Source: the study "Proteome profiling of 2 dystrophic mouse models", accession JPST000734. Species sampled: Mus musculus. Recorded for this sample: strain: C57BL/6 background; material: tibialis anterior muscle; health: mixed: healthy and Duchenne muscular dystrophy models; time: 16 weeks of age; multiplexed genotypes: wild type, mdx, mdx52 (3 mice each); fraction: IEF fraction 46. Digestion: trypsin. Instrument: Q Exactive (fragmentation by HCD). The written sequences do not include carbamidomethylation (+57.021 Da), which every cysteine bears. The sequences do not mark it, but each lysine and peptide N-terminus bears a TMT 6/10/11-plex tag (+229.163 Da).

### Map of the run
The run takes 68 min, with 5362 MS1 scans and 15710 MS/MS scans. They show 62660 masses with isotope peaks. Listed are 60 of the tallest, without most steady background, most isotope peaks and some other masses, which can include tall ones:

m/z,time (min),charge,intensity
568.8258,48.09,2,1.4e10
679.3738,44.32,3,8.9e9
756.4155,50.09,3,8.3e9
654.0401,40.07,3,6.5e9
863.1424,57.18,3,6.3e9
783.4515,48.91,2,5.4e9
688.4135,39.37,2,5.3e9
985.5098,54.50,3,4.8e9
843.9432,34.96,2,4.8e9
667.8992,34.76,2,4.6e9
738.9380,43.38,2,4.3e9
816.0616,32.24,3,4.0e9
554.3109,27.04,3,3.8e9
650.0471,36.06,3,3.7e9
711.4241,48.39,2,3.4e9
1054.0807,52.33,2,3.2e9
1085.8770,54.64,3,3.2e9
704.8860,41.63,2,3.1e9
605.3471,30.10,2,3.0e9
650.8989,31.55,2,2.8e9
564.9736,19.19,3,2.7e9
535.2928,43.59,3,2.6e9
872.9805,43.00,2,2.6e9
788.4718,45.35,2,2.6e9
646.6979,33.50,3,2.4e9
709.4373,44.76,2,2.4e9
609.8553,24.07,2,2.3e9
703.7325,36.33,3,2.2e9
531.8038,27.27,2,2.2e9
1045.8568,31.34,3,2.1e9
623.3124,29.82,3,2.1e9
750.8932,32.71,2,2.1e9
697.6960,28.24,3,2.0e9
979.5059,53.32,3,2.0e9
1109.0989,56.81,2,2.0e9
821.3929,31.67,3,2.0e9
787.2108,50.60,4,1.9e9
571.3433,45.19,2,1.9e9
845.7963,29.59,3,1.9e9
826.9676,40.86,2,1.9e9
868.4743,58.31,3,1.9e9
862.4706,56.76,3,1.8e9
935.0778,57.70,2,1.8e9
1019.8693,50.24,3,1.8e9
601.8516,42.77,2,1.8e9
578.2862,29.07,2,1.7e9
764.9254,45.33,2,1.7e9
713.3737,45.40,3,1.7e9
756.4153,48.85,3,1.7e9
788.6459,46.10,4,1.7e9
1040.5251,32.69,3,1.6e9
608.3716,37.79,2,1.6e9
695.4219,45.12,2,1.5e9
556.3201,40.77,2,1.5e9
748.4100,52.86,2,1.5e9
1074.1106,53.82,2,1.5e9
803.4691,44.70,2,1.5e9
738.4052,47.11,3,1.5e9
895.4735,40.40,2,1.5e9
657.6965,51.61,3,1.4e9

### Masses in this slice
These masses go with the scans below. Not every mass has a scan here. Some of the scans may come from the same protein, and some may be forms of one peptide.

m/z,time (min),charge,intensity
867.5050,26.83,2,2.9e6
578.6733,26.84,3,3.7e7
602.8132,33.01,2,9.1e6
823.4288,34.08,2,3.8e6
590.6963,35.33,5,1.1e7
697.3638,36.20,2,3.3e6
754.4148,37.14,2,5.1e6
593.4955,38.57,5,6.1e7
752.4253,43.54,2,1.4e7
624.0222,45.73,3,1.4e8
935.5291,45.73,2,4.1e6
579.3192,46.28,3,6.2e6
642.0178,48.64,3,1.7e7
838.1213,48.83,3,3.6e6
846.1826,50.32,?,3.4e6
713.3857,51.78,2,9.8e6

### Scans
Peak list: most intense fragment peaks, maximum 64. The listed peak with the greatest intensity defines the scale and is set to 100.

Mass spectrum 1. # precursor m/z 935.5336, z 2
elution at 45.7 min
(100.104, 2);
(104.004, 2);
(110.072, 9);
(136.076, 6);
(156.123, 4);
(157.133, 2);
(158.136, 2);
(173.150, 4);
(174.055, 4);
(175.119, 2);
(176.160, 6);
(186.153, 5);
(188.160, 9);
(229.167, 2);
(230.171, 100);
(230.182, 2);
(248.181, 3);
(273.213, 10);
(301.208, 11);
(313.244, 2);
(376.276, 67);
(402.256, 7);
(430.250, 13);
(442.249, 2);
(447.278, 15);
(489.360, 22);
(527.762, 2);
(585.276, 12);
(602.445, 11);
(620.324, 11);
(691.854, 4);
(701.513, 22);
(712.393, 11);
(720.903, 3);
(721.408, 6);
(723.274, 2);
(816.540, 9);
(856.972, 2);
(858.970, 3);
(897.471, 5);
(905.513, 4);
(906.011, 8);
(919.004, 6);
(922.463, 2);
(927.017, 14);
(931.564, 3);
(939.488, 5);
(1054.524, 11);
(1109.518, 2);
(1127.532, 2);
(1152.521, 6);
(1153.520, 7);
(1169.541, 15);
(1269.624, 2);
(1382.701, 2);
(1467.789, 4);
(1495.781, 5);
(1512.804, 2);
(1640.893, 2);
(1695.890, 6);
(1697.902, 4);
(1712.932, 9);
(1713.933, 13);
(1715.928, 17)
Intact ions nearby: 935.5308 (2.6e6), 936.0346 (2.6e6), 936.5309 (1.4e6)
Sequence: AEW(+3.99)YRDDVLLK
Assignment confidence: probable, 90%
Runners-up: none in contention
From: Myomesin 2 (Myom2, Q14BI5)
Assignments:
intact tag: 230.17
y1: 376.28
y4: 701.51
y2: 489.36
b7: 1169.54
precursor-NH3++: 927.02
b2: 430.25
b7++: 585.28
y9-NH3++: 712.39
b6: 1054.52
y3: 602.45
b1: 301.21
b3: 620.32
a1: 273.21
y5: 816.54
a2: 402.26
b7-NH3 iso1: 1153.52
b7-NH3: 1152.52
imm Y: 136.08
b5: 939.49
y9++: 720.90
y6: 931.56
b6++: 527.76
b5-NH3: 922.46

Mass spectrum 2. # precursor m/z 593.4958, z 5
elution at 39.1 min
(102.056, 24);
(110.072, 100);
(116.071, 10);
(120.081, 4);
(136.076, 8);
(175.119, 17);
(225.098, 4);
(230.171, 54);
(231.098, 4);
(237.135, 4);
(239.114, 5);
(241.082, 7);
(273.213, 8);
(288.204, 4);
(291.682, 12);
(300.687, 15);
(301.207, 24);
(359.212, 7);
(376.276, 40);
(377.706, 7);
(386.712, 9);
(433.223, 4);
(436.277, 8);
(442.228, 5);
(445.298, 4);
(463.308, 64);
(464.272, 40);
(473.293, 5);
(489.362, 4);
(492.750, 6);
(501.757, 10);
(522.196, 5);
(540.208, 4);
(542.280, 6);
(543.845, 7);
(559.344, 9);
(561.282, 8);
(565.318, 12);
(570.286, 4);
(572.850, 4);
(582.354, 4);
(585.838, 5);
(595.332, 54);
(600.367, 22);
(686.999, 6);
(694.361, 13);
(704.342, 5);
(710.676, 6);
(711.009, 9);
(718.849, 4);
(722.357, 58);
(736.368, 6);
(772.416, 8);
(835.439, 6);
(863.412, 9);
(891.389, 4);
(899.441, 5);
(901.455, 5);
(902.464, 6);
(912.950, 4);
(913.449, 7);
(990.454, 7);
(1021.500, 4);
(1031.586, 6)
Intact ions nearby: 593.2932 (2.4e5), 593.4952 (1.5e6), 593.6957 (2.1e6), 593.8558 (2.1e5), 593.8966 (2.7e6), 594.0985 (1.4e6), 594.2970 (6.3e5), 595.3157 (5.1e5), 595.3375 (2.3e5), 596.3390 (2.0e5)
Sequence: AYEEIADEE(+14.02)RFEVHTEGDHSK
Assignment confidence: outside chance, 25%
Runners-up: AYEEIADE(+14.02)ERFEVHTEGDHSK [outside chance, 25%]; AYEEIADEERFE(+14.02)VHTEGDHSK [outside chance, 25%]
From: Myomesin 2 (Myom2, Q14BI5)
Assignments, taking the likeliest candidate:
imm H: 110.07
y2: 463.31
b4: 722.36
intact tag: 230.17
y1: 376.28
b2: 464.27
b1: 301.21
imm E: 102.06
y3: 600.37
y3++: 300.69
a4: 694.36
a3: 565.32
y3-H2O++: 291.68
y7++: 501.76
b12++: 863.41
y5++: 386.71
a1: 273.21
imm Y: 136.08
y8-H2O++: 561.28
a2: 436.28
y5: 772.42
b13++ iso1: 913.45
y5-H2O++: 377.71
b5: 835.44
y7-H2O++: 492.75
y6 iso1: 902.46
b4-H2O: 704.34
y6: 901.46
int(HT): 239.11
y6-H2O++: 442.23
int(HS): 225.10
imm F: 120.08
int(VH): 237.14
y3-H2O: 582.35
int(RFE): 433.22
b13++: 912.95
b7: 1021.50
y8++: 570.29
int(TE): 231.10
y2-H2O: 445.30

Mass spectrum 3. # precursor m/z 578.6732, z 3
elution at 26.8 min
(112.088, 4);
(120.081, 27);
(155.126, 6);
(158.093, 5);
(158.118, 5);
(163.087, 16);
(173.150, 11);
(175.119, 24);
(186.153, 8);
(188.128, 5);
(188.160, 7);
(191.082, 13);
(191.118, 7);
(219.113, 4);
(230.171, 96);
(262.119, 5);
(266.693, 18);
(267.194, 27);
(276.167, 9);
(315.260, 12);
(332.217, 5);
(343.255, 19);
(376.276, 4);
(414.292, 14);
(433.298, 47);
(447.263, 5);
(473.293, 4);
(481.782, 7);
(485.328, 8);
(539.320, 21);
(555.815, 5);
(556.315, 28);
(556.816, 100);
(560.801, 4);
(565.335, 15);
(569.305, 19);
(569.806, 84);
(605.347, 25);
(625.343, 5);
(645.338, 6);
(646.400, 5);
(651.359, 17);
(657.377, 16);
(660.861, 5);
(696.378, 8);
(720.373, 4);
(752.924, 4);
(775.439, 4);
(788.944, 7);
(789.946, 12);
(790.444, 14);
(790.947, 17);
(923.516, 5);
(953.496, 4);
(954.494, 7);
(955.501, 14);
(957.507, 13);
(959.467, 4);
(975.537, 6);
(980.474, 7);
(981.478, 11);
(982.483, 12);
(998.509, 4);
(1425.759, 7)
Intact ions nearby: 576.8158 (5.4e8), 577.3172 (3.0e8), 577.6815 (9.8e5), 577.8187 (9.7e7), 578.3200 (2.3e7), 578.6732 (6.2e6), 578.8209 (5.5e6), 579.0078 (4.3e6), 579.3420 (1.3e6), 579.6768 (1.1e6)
Sequence: LAAGDKDGDGK
Assignment confidence: secure, 99%
Runners-up: none in contention
From: Parvalbumin alpha (Pvalb, P32848)
Assignments:
b7-NH3++: 556.82
intact tag: 230.17
y2: 433.30
y4: 605.35
y6++: 539.32
b1: 343.26
b9++: 651.36
b5: 657.38
b7++: 565.34
b2: 414.29
a1: 315.26
y10++: 696.38
b3: 485.33
int(GDKD): 645.34
y9++: 660.86
y8++: 625.34
y5: 720.37
y1: 376.28

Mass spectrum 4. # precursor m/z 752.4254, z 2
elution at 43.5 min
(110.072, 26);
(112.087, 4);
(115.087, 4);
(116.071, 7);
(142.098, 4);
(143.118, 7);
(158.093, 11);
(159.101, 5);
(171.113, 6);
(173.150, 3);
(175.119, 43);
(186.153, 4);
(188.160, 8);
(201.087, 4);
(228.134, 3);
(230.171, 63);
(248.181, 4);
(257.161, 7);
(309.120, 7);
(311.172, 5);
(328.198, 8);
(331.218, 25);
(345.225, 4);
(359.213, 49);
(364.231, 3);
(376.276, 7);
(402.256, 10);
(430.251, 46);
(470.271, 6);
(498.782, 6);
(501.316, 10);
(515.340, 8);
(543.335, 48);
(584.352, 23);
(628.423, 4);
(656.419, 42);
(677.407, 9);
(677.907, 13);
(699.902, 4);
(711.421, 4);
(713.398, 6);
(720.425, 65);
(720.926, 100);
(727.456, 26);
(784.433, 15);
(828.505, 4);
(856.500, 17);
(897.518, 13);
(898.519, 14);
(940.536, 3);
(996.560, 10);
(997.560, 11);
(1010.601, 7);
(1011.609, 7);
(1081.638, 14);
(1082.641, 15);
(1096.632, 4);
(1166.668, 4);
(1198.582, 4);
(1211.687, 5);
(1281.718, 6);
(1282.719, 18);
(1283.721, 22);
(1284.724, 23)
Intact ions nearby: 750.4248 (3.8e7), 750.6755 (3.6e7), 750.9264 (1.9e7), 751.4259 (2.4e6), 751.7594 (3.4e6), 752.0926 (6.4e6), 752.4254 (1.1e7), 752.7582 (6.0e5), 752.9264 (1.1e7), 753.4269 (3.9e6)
Sequence: EALLAEM(+15.99)GVAVR
Assignment confidence: secure, 99%
Runners-up: none in contention
From: Kinesin-like protein KIF1C (Kif1c, O35071)
Assignments:
precursor-CH4SO++ iso1: 720.93
precursor-CH4SO++: 720.43
intact tag: 230.17
b1: 359.21
b3: 543.34
b2: 430.25
y1: 175.12
b4: 656.42
b5: 727.46
a1: 331.22
y6-CH4SO: 584.35
b6: 856.50
y11-CH4SO iso1: 1082.64
y8-CH4SO: 784.43
y9-CH4SO iso1: 898.52
y11-CH4SO: 1081.64
y9-CH4SO: 897.52
y1-NH3: 158.09
b8-CH4SO iso1: 997.56
y5: 501.32
a2: 402.26
b8-CH4SO: 996.56
a3: 515.34
y3-NH3: 328.20
y2-NH3: 257.16
y10-CH4SO iso1: 1011.61
y10-CH4SO: 1010.60
y7-CH4SO: 713.40
a6: 828.51
a4: 628.42
y3: 345.23
imm R-NH3: 112.09
b10-CH4SO: 1166.67
int(GVA): 228.13

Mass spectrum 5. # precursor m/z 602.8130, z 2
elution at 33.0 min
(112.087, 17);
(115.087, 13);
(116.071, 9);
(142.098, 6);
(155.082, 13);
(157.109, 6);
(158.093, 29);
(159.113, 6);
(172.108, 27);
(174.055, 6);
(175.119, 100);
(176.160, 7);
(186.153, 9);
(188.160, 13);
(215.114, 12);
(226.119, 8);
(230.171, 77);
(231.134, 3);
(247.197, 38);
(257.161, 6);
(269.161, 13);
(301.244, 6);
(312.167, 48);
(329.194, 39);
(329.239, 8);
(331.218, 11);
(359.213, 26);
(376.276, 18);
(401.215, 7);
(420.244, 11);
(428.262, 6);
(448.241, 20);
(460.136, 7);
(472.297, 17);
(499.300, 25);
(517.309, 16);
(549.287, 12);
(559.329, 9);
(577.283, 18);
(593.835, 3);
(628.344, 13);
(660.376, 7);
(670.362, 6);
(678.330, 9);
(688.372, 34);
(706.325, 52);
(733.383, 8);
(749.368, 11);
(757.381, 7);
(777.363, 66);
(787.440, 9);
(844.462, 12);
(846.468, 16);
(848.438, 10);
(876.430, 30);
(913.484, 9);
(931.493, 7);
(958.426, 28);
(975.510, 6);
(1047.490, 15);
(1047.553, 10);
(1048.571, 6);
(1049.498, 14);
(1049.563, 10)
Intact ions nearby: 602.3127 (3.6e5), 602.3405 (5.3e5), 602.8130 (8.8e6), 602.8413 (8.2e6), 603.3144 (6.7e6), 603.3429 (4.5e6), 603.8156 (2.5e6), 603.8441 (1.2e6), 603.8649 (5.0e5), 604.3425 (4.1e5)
Sequence: W(+31.99)EEAVPGR
Assignment confidence: probable, 90%
Runners-up: none in contention
From: Myogenesis-regulating glycosidase (Myorg, Q69ZQ1)
Assignments:
y1: 175.12
intact tag: 230.17
b4: 777.36
b3: 706.33
y3-NH3: 312.17
y3: 329.19
b5: 876.43
y1-NH3: 158.09
y5: 499.30
b1: 448.24
b2: 577.28
imm R-NH3: 112.09
int(PG): 155.08
y6: 628.34
a2: 549.29
y2-NH3: 215.11
a1: 420.24
a4: 749.37
a5: 848.44
a3: 678.33
y7: 757.38
y4: 428.26
y1-H2O: 157.11

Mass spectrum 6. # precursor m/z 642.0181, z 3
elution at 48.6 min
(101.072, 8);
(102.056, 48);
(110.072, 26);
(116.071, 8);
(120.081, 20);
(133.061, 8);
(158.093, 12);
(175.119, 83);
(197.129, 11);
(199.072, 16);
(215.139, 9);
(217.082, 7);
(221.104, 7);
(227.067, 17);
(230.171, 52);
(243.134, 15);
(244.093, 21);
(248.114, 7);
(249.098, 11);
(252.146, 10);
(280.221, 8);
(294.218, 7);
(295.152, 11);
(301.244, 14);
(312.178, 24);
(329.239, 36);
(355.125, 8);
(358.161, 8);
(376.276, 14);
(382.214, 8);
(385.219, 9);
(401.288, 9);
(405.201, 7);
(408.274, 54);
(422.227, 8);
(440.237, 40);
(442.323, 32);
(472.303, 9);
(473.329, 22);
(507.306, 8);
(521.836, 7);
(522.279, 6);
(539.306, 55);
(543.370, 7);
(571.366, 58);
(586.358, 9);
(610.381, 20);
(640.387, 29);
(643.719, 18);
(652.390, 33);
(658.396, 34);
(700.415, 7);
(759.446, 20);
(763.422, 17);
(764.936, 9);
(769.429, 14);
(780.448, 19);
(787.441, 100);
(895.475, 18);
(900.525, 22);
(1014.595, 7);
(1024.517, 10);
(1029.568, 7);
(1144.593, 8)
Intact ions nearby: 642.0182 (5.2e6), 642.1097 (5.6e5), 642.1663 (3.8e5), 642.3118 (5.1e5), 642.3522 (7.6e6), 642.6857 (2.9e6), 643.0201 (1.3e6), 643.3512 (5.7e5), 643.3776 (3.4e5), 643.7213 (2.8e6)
Sequence: VLESELEDQLVQHR
Assignment confidence: secure, 99%
Runners-up: none in contention
From: Pericentrin (Pcnt, P48725)
Assignments:
b5: 787.44
y1: 175.12
b3: 571.37
y4: 539.31
intact tag: 230.17
imm E: 102.06
y3: 440.24
b1: 329.24
b4: 658.40
y5: 652.39
b2: 442.32
b4-H2O: 640.39
imm H: 110.07
y2: 312.18
b6: 900.53
int(DQ): 244.09
a5: 759.45
y6: 780.45
y7: 895.48
y6-NH3: 763.42
int(ES-H2O): 199.07
int(LE): 243.13
b5-H2O: 769.43
a1: 301.24
y1-NH3: 158.09
y2-NH3: 295.15
y8: 1024.52
int(LE-CO): 215.14
imm Q: 101.07
y3-H2O: 422.23
int(LED): 358.16
y6-NH3++: 382.21
b8: 1144.59
int(ES): 217.08
a3: 543.37
b7: 1029.57
y4-NH3: 522.28

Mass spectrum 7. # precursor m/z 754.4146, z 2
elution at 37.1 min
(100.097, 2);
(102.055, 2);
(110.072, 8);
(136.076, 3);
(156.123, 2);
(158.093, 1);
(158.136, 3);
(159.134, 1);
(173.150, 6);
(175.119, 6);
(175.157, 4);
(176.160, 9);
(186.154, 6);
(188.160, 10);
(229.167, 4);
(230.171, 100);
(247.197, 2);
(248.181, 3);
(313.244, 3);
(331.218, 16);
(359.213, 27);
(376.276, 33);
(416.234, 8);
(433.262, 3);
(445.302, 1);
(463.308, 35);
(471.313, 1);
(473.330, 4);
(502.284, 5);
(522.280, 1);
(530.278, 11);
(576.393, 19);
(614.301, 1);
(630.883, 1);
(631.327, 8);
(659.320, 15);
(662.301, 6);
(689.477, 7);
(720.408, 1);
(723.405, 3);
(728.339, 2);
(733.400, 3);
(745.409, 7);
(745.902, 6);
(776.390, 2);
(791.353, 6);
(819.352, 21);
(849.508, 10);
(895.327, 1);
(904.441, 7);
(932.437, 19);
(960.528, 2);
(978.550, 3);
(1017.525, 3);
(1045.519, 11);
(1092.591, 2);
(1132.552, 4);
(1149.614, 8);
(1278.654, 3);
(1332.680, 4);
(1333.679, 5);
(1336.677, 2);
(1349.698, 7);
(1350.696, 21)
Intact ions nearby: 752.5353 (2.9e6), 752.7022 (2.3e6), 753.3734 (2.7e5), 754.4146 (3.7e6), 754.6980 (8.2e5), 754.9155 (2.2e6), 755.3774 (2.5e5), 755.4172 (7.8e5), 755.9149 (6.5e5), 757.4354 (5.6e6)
Sequence: EGNECLLSK
Assignment confidence: secure, 99%
Runners-up: none in contention
From: Dual E2 ubiquitin-conjugating enzyme/E3 ubiquitin-protein ligase BIRC6 (Birc6, O88738)
Assignments:
intact tag: 230.17
y2: 463.31
y1: 376.28
b1: 359.21
b5: 819.35
y3: 576.39
b6: 932.44
a1: 331.22
b4: 659.32
b3: 530.28
b7: 1045.52
y5: 849.51
y8: 1149.61
a4: 631.33
b2: 416.23
y4: 689.48
a6: 904.44
precursor-H2O++: 745.41
a5: 791.35
precursor-NH3++: 745.90
a3: 502.28
b8: 1132.55
y6: 978.55
a7: 1017.53
imm E: 102.06
y7: 1092.59
y2-H2O: 445.30

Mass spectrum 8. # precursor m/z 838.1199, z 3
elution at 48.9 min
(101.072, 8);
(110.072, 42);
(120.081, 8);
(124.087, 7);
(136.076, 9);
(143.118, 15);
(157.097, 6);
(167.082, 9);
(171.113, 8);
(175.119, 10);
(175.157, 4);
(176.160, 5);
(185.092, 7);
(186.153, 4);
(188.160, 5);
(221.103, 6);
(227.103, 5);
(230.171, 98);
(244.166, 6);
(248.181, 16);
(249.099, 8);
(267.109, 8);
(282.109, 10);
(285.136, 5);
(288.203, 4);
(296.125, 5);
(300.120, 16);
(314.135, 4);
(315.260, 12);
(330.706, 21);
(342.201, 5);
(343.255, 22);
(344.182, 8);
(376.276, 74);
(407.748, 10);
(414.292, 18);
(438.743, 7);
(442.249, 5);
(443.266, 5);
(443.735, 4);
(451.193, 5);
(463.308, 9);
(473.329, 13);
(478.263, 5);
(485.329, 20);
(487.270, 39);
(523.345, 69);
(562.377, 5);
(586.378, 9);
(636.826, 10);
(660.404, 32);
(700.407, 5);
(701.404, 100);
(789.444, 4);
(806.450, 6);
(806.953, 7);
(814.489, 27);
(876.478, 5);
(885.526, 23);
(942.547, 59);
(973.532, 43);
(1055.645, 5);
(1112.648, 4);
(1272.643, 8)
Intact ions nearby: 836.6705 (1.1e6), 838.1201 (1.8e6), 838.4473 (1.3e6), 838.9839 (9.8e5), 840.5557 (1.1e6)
Sequence: IAATN(+0.98)LAGIGQPSDPSEHFK
Assignment confidence: secure, 99%
Runners-up: none in contention
From: Myomesin 2 (Myom2, Q14BI5)
Assignments:
b5: 701.40
intact tag: 230.17
y1: 376.28
y2: 523.35
b8: 942.55
y6: 973.53
imm H: 110.07
y6++: 487.27
y3: 660.40
b6: 814.49
b7: 885.53
b1: 343.26
y3++: 330.71
b3: 485.33
b2: 414.29
int(PSD): 300.12
int(GI-CO): 143.12
a1: 315.26
int(PSD-H2O): 282.11
y9++: 636.83
b4: 586.38
int(PS-H2O): 167.08
int(GI): 171.11
int(EH-H2O): 249.10
imm Q: 101.07
y9: 1272.64
int(EH): 267.11
imm F: 120.08
int(PS): 185.09
y5++: 438.74
int(PS-CO): 157.10
int(PSE-H2O): 296.13
int(PSEH): 451.19
int(HF): 285.14
y5: 876.48
y6-H2O++: 478.26
y4: 789.44
b10: 1112.65
int(PSE): 314.14

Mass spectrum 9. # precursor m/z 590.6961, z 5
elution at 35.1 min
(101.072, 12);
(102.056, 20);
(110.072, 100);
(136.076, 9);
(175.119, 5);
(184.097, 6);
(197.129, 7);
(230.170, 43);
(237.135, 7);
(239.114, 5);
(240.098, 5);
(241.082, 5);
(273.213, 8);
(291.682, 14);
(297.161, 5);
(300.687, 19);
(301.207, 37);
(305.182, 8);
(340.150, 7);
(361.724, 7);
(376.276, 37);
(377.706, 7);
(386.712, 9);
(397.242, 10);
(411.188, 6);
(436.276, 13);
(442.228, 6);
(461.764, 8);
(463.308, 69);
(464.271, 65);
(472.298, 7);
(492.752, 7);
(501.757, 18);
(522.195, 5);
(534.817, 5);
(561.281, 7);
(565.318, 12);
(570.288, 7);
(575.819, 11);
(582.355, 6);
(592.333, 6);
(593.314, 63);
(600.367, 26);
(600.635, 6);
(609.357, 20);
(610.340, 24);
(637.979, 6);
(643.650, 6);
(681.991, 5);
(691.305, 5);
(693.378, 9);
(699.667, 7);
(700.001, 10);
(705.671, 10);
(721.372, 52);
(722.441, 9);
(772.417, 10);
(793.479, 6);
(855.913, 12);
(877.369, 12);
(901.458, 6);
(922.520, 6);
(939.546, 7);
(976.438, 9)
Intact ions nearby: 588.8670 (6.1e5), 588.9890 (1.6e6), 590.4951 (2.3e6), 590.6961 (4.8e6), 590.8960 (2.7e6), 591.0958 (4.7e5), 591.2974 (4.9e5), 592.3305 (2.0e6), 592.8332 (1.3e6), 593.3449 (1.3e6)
Sequence: AYEEIADEERFEVHTEGDHSK
Assignment confidence: probable, 90%
Runners-up: none in contention
From: Myomesin 2 (Myom2, Q14BI5)
Assignments:
imm H: 110.07
y2: 463.31
b2: 464.27
b3: 593.31
intact tag: 230.17
b1: 301.21
y1: 376.28
y3: 600.37
imm E: 102.06
y3++: 300.69
y7++: 501.76
y3-H2O++: 291.68
a2: 436.28
a3: 565.32
y16+++: 705.67
y5: 772.42
y5++: 386.71
imm Y: 136.08
a1: 273.21
y8-H2O++: 561.28
int(VH): 237.14
y5-H2O++: 377.71
y7-H2O++: 492.75
y8++: 570.29
y6-H2O++: 442.23
y3-H2O: 582.36
y6: 901.46
y13+++: 600.64
y14+++: 643.65
y15+++: 681.99
int(HT): 239.11

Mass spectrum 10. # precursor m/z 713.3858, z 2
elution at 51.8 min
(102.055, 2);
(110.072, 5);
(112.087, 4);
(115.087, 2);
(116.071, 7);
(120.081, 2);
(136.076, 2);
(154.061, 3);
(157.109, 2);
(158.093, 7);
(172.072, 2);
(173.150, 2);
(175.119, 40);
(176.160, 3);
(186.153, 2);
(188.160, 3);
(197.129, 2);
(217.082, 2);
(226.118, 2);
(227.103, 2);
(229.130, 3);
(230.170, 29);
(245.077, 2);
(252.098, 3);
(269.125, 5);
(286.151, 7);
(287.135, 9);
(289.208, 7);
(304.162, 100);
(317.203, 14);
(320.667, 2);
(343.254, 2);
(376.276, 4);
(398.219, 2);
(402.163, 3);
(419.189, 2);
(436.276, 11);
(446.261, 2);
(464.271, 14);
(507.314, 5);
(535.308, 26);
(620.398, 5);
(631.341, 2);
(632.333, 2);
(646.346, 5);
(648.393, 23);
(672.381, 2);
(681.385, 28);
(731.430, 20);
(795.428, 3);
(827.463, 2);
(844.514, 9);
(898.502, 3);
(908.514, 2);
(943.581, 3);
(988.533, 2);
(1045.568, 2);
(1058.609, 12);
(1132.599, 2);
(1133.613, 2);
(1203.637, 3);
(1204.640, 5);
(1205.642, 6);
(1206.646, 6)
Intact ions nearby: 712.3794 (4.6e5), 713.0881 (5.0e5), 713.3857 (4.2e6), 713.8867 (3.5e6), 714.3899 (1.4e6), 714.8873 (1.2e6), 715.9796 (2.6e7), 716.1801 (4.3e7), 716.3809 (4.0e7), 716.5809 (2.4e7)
Sequence: SFALM(+15.99)LVDER
Assignment confidence: secure, 99%
Runners-up: none in contention
From: Filamin-A-interacting protein 1 (Filip1, Q9CS72)
Assignments:
y2: 304.16
y1: 175.12
intact tag: 230.17
precursor-CH4SO++: 681.39
b3: 535.31
b4: 648.39
b5-CH4SO: 731.43
b1: 317.20
b2: 464.27
b8-CH4SO: 1058.61
a2: 436.28
b6-CH4SO: 844.51
y2-NH3: 287.14
y1-NH3: 158.09
y2-H2O: 286.15
a1: 289.21
a4: 620.40
a3: 507.31
imm R-NH3: 112.09
b5: 795.43
b7-CH4SO: 943.58
y3-NH3: 402.16
y8-CH4SO: 898.50
imm F: 120.08
y1-H2O: 157.11
y5: 631.34
int(DE): 245.08
b2-H2O: 446.26
int(DE-CO): 217.08
y3: 419.19
imm E: 102.06
y9-CH4SO: 1045.57
y7-CH4SO: 827.46
b6: 908.51

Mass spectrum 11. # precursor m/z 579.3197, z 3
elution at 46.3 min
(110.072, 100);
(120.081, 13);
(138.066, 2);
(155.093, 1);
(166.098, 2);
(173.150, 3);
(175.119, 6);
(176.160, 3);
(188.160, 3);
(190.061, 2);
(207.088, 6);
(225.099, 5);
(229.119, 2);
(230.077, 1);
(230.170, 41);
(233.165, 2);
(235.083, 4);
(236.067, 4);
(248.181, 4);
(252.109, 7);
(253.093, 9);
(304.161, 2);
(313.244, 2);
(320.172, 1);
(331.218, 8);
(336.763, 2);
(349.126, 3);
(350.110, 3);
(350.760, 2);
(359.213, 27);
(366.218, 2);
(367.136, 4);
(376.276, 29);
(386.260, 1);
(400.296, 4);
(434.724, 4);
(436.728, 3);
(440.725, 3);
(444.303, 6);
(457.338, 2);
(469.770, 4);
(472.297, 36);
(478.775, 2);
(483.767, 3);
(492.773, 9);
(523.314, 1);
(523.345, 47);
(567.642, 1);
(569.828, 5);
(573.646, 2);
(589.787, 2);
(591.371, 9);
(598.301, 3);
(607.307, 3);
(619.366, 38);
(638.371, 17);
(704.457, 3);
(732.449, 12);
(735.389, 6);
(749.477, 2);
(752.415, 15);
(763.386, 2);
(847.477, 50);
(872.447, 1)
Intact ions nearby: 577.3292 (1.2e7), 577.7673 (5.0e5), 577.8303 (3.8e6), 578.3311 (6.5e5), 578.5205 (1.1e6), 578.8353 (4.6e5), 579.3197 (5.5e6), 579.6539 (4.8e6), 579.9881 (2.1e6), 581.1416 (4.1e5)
Sequence: ELFLDHNDFK
Assignment confidence: secure, 99%
Runners-up: none in contention
From: Extracellular matrix protein 2 (Ecm2, Q5FW85)
Assignments:
imm H: 110.07
b5: 847.48
y2: 523.35
intact tag: 230.17
b3: 619.37
b2: 472.30
y1: 376.28
b1: 359.21
y3: 638.37
y4: 752.42
imm F: 120.08
b4: 732.45
b6++: 492.77
a3: 591.37
int(DH): 253.09
a1: 331.22
int(HN): 252.11
y4-NH3: 735.39
a2: 444.30
int(DH-CO): 225.10
int(DHN): 367.14
b6-H2O++: 483.77
b8-H2O++: 598.30
b8++: 607.31
a4: 704.46
y5-NH3++: 436.73
int(LD): 229.12
precursor-NH3+++: 573.65
int(ND): 230.08
y5-NH3: 872.45

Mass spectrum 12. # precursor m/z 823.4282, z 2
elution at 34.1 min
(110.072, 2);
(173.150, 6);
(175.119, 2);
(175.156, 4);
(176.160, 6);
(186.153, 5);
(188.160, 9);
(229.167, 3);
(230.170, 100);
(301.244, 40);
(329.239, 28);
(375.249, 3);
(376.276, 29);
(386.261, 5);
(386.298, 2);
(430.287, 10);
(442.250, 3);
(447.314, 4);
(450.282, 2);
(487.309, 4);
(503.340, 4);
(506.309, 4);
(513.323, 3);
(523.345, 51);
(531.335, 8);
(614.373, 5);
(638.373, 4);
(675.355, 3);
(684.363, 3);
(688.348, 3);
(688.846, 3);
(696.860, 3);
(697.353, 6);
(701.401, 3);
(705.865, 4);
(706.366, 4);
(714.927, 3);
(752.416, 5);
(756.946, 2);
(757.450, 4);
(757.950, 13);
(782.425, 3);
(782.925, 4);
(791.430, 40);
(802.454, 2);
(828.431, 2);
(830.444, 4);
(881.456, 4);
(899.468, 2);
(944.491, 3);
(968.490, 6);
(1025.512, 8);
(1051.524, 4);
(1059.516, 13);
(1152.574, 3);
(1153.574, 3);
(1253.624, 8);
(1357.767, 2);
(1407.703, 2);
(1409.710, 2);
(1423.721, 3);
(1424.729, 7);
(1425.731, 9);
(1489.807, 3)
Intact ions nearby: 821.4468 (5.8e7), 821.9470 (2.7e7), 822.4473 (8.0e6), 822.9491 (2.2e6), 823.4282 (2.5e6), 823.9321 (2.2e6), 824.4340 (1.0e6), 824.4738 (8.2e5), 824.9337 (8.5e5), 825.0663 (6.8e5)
Sequence: VTTM(+15.99)SENDFK
Assignment confidence: secure, 99%
Runners-up: none in contention
From: Junctional adhesion molecule B (Jam2, Q9JI59)
Assignments:
intact tag: 230.17
y2: 523.35
a1: 301.24
precursor-CH4SO++: 791.43
y1: 376.28
b1: 329.24
b8-CH4SO: 1059.52
b2: 430.29
y9-CH4SO: 1253.62
b3: 531.34
y6: 968.49
y4: 752.42
b4-CH4SO: 614.37
y7-CH4SO: 1051.52
y3: 638.37
b6-CH4SO: 830.44
a3: 503.34
y5: 881.46
b3-H2O: 513.32
y8-CH4SO iso1: 1153.57
b7-CH4SO: 944.49
y8-CH4SO: 1152.57
b5-CH4SO: 701.40

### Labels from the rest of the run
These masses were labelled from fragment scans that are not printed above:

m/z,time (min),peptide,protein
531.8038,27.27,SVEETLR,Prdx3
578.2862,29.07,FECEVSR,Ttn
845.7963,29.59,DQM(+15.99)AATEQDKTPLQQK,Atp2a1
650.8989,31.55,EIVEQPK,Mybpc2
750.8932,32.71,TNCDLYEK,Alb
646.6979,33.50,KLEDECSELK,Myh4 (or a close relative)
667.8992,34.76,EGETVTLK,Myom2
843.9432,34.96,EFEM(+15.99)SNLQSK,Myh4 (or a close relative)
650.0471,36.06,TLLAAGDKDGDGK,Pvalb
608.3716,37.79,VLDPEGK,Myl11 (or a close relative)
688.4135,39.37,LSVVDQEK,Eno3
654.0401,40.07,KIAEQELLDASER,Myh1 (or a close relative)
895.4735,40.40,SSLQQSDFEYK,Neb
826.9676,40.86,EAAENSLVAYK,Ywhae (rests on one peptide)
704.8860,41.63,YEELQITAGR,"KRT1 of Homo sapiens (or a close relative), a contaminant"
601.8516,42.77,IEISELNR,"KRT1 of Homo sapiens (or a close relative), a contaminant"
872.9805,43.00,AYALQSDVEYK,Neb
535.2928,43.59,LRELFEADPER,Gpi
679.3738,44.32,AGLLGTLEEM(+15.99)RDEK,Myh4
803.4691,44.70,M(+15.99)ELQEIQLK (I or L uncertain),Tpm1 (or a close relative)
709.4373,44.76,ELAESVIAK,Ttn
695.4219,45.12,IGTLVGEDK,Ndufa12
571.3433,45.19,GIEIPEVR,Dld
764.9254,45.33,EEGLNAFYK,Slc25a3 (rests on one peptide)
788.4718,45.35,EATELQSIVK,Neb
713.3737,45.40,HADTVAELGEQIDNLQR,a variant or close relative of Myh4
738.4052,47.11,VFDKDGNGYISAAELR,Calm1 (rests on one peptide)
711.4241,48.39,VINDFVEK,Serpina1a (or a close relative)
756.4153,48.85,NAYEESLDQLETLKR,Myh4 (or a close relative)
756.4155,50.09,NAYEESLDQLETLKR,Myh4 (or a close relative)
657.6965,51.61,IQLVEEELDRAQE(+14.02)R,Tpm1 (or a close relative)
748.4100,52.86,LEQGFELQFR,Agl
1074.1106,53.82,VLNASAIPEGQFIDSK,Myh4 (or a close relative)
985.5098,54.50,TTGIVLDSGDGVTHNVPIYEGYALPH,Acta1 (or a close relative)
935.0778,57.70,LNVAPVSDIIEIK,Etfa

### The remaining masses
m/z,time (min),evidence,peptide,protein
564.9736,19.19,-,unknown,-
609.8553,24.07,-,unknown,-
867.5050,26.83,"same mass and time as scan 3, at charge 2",LAAGDKDGDGK,Pvalb
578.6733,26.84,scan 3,LAAGDKDGDGK,Pvalb
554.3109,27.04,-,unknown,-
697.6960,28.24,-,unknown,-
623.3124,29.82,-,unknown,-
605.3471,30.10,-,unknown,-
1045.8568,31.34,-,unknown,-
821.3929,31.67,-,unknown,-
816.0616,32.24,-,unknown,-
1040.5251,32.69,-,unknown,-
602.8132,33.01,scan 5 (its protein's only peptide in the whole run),W(+31.99)EEAVPGR,Myorg (rests on one peptide)
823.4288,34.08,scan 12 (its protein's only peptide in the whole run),VTTM(+15.99)SENDFK,Jam2 (rests on one peptide)
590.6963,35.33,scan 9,AYEEIADEERFEVHTEGDHSK,Myom2
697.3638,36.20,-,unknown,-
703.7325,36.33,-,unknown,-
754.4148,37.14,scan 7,EGNECLLSK,Birc6
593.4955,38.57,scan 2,AYEEIADEE(+14.02)RFEVHTEGDHSK (site uncertain),Myom2
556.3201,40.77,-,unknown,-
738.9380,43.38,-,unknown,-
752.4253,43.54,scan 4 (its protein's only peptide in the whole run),EALLAEM(+15.99)GVAVR,Kif1c (rests on one peptide)
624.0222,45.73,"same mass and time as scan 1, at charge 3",AEW(+3.99)YRDDVLLK,Myom2
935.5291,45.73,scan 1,AEW(+3.99)YRDDVLLK,Myom2
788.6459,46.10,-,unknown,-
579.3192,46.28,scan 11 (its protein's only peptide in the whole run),ELFLDHNDFK,Ecm2 (rests on one peptide)
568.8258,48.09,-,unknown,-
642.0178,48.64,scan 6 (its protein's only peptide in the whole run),VLESELEDQLVQHR,Pcnt (rests on one peptide)
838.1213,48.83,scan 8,IAATN(+0.98)LAGIGQPSDPSEHFK,Myom2
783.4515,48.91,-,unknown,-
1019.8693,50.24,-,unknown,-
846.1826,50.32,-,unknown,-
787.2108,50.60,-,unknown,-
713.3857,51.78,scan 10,SFALM(+15.99)LVDER,Filip1
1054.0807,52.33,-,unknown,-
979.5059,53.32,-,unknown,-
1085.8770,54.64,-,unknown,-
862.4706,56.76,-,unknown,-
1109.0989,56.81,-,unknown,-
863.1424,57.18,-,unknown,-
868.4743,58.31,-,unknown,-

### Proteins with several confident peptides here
- Scans 1, 2, 8 and 9: 3 peptides of Myomesin 2 (Myom2, Q14BI5). These scans cover residues 314-324, 785-804 and 946-966 of its 1463 residues.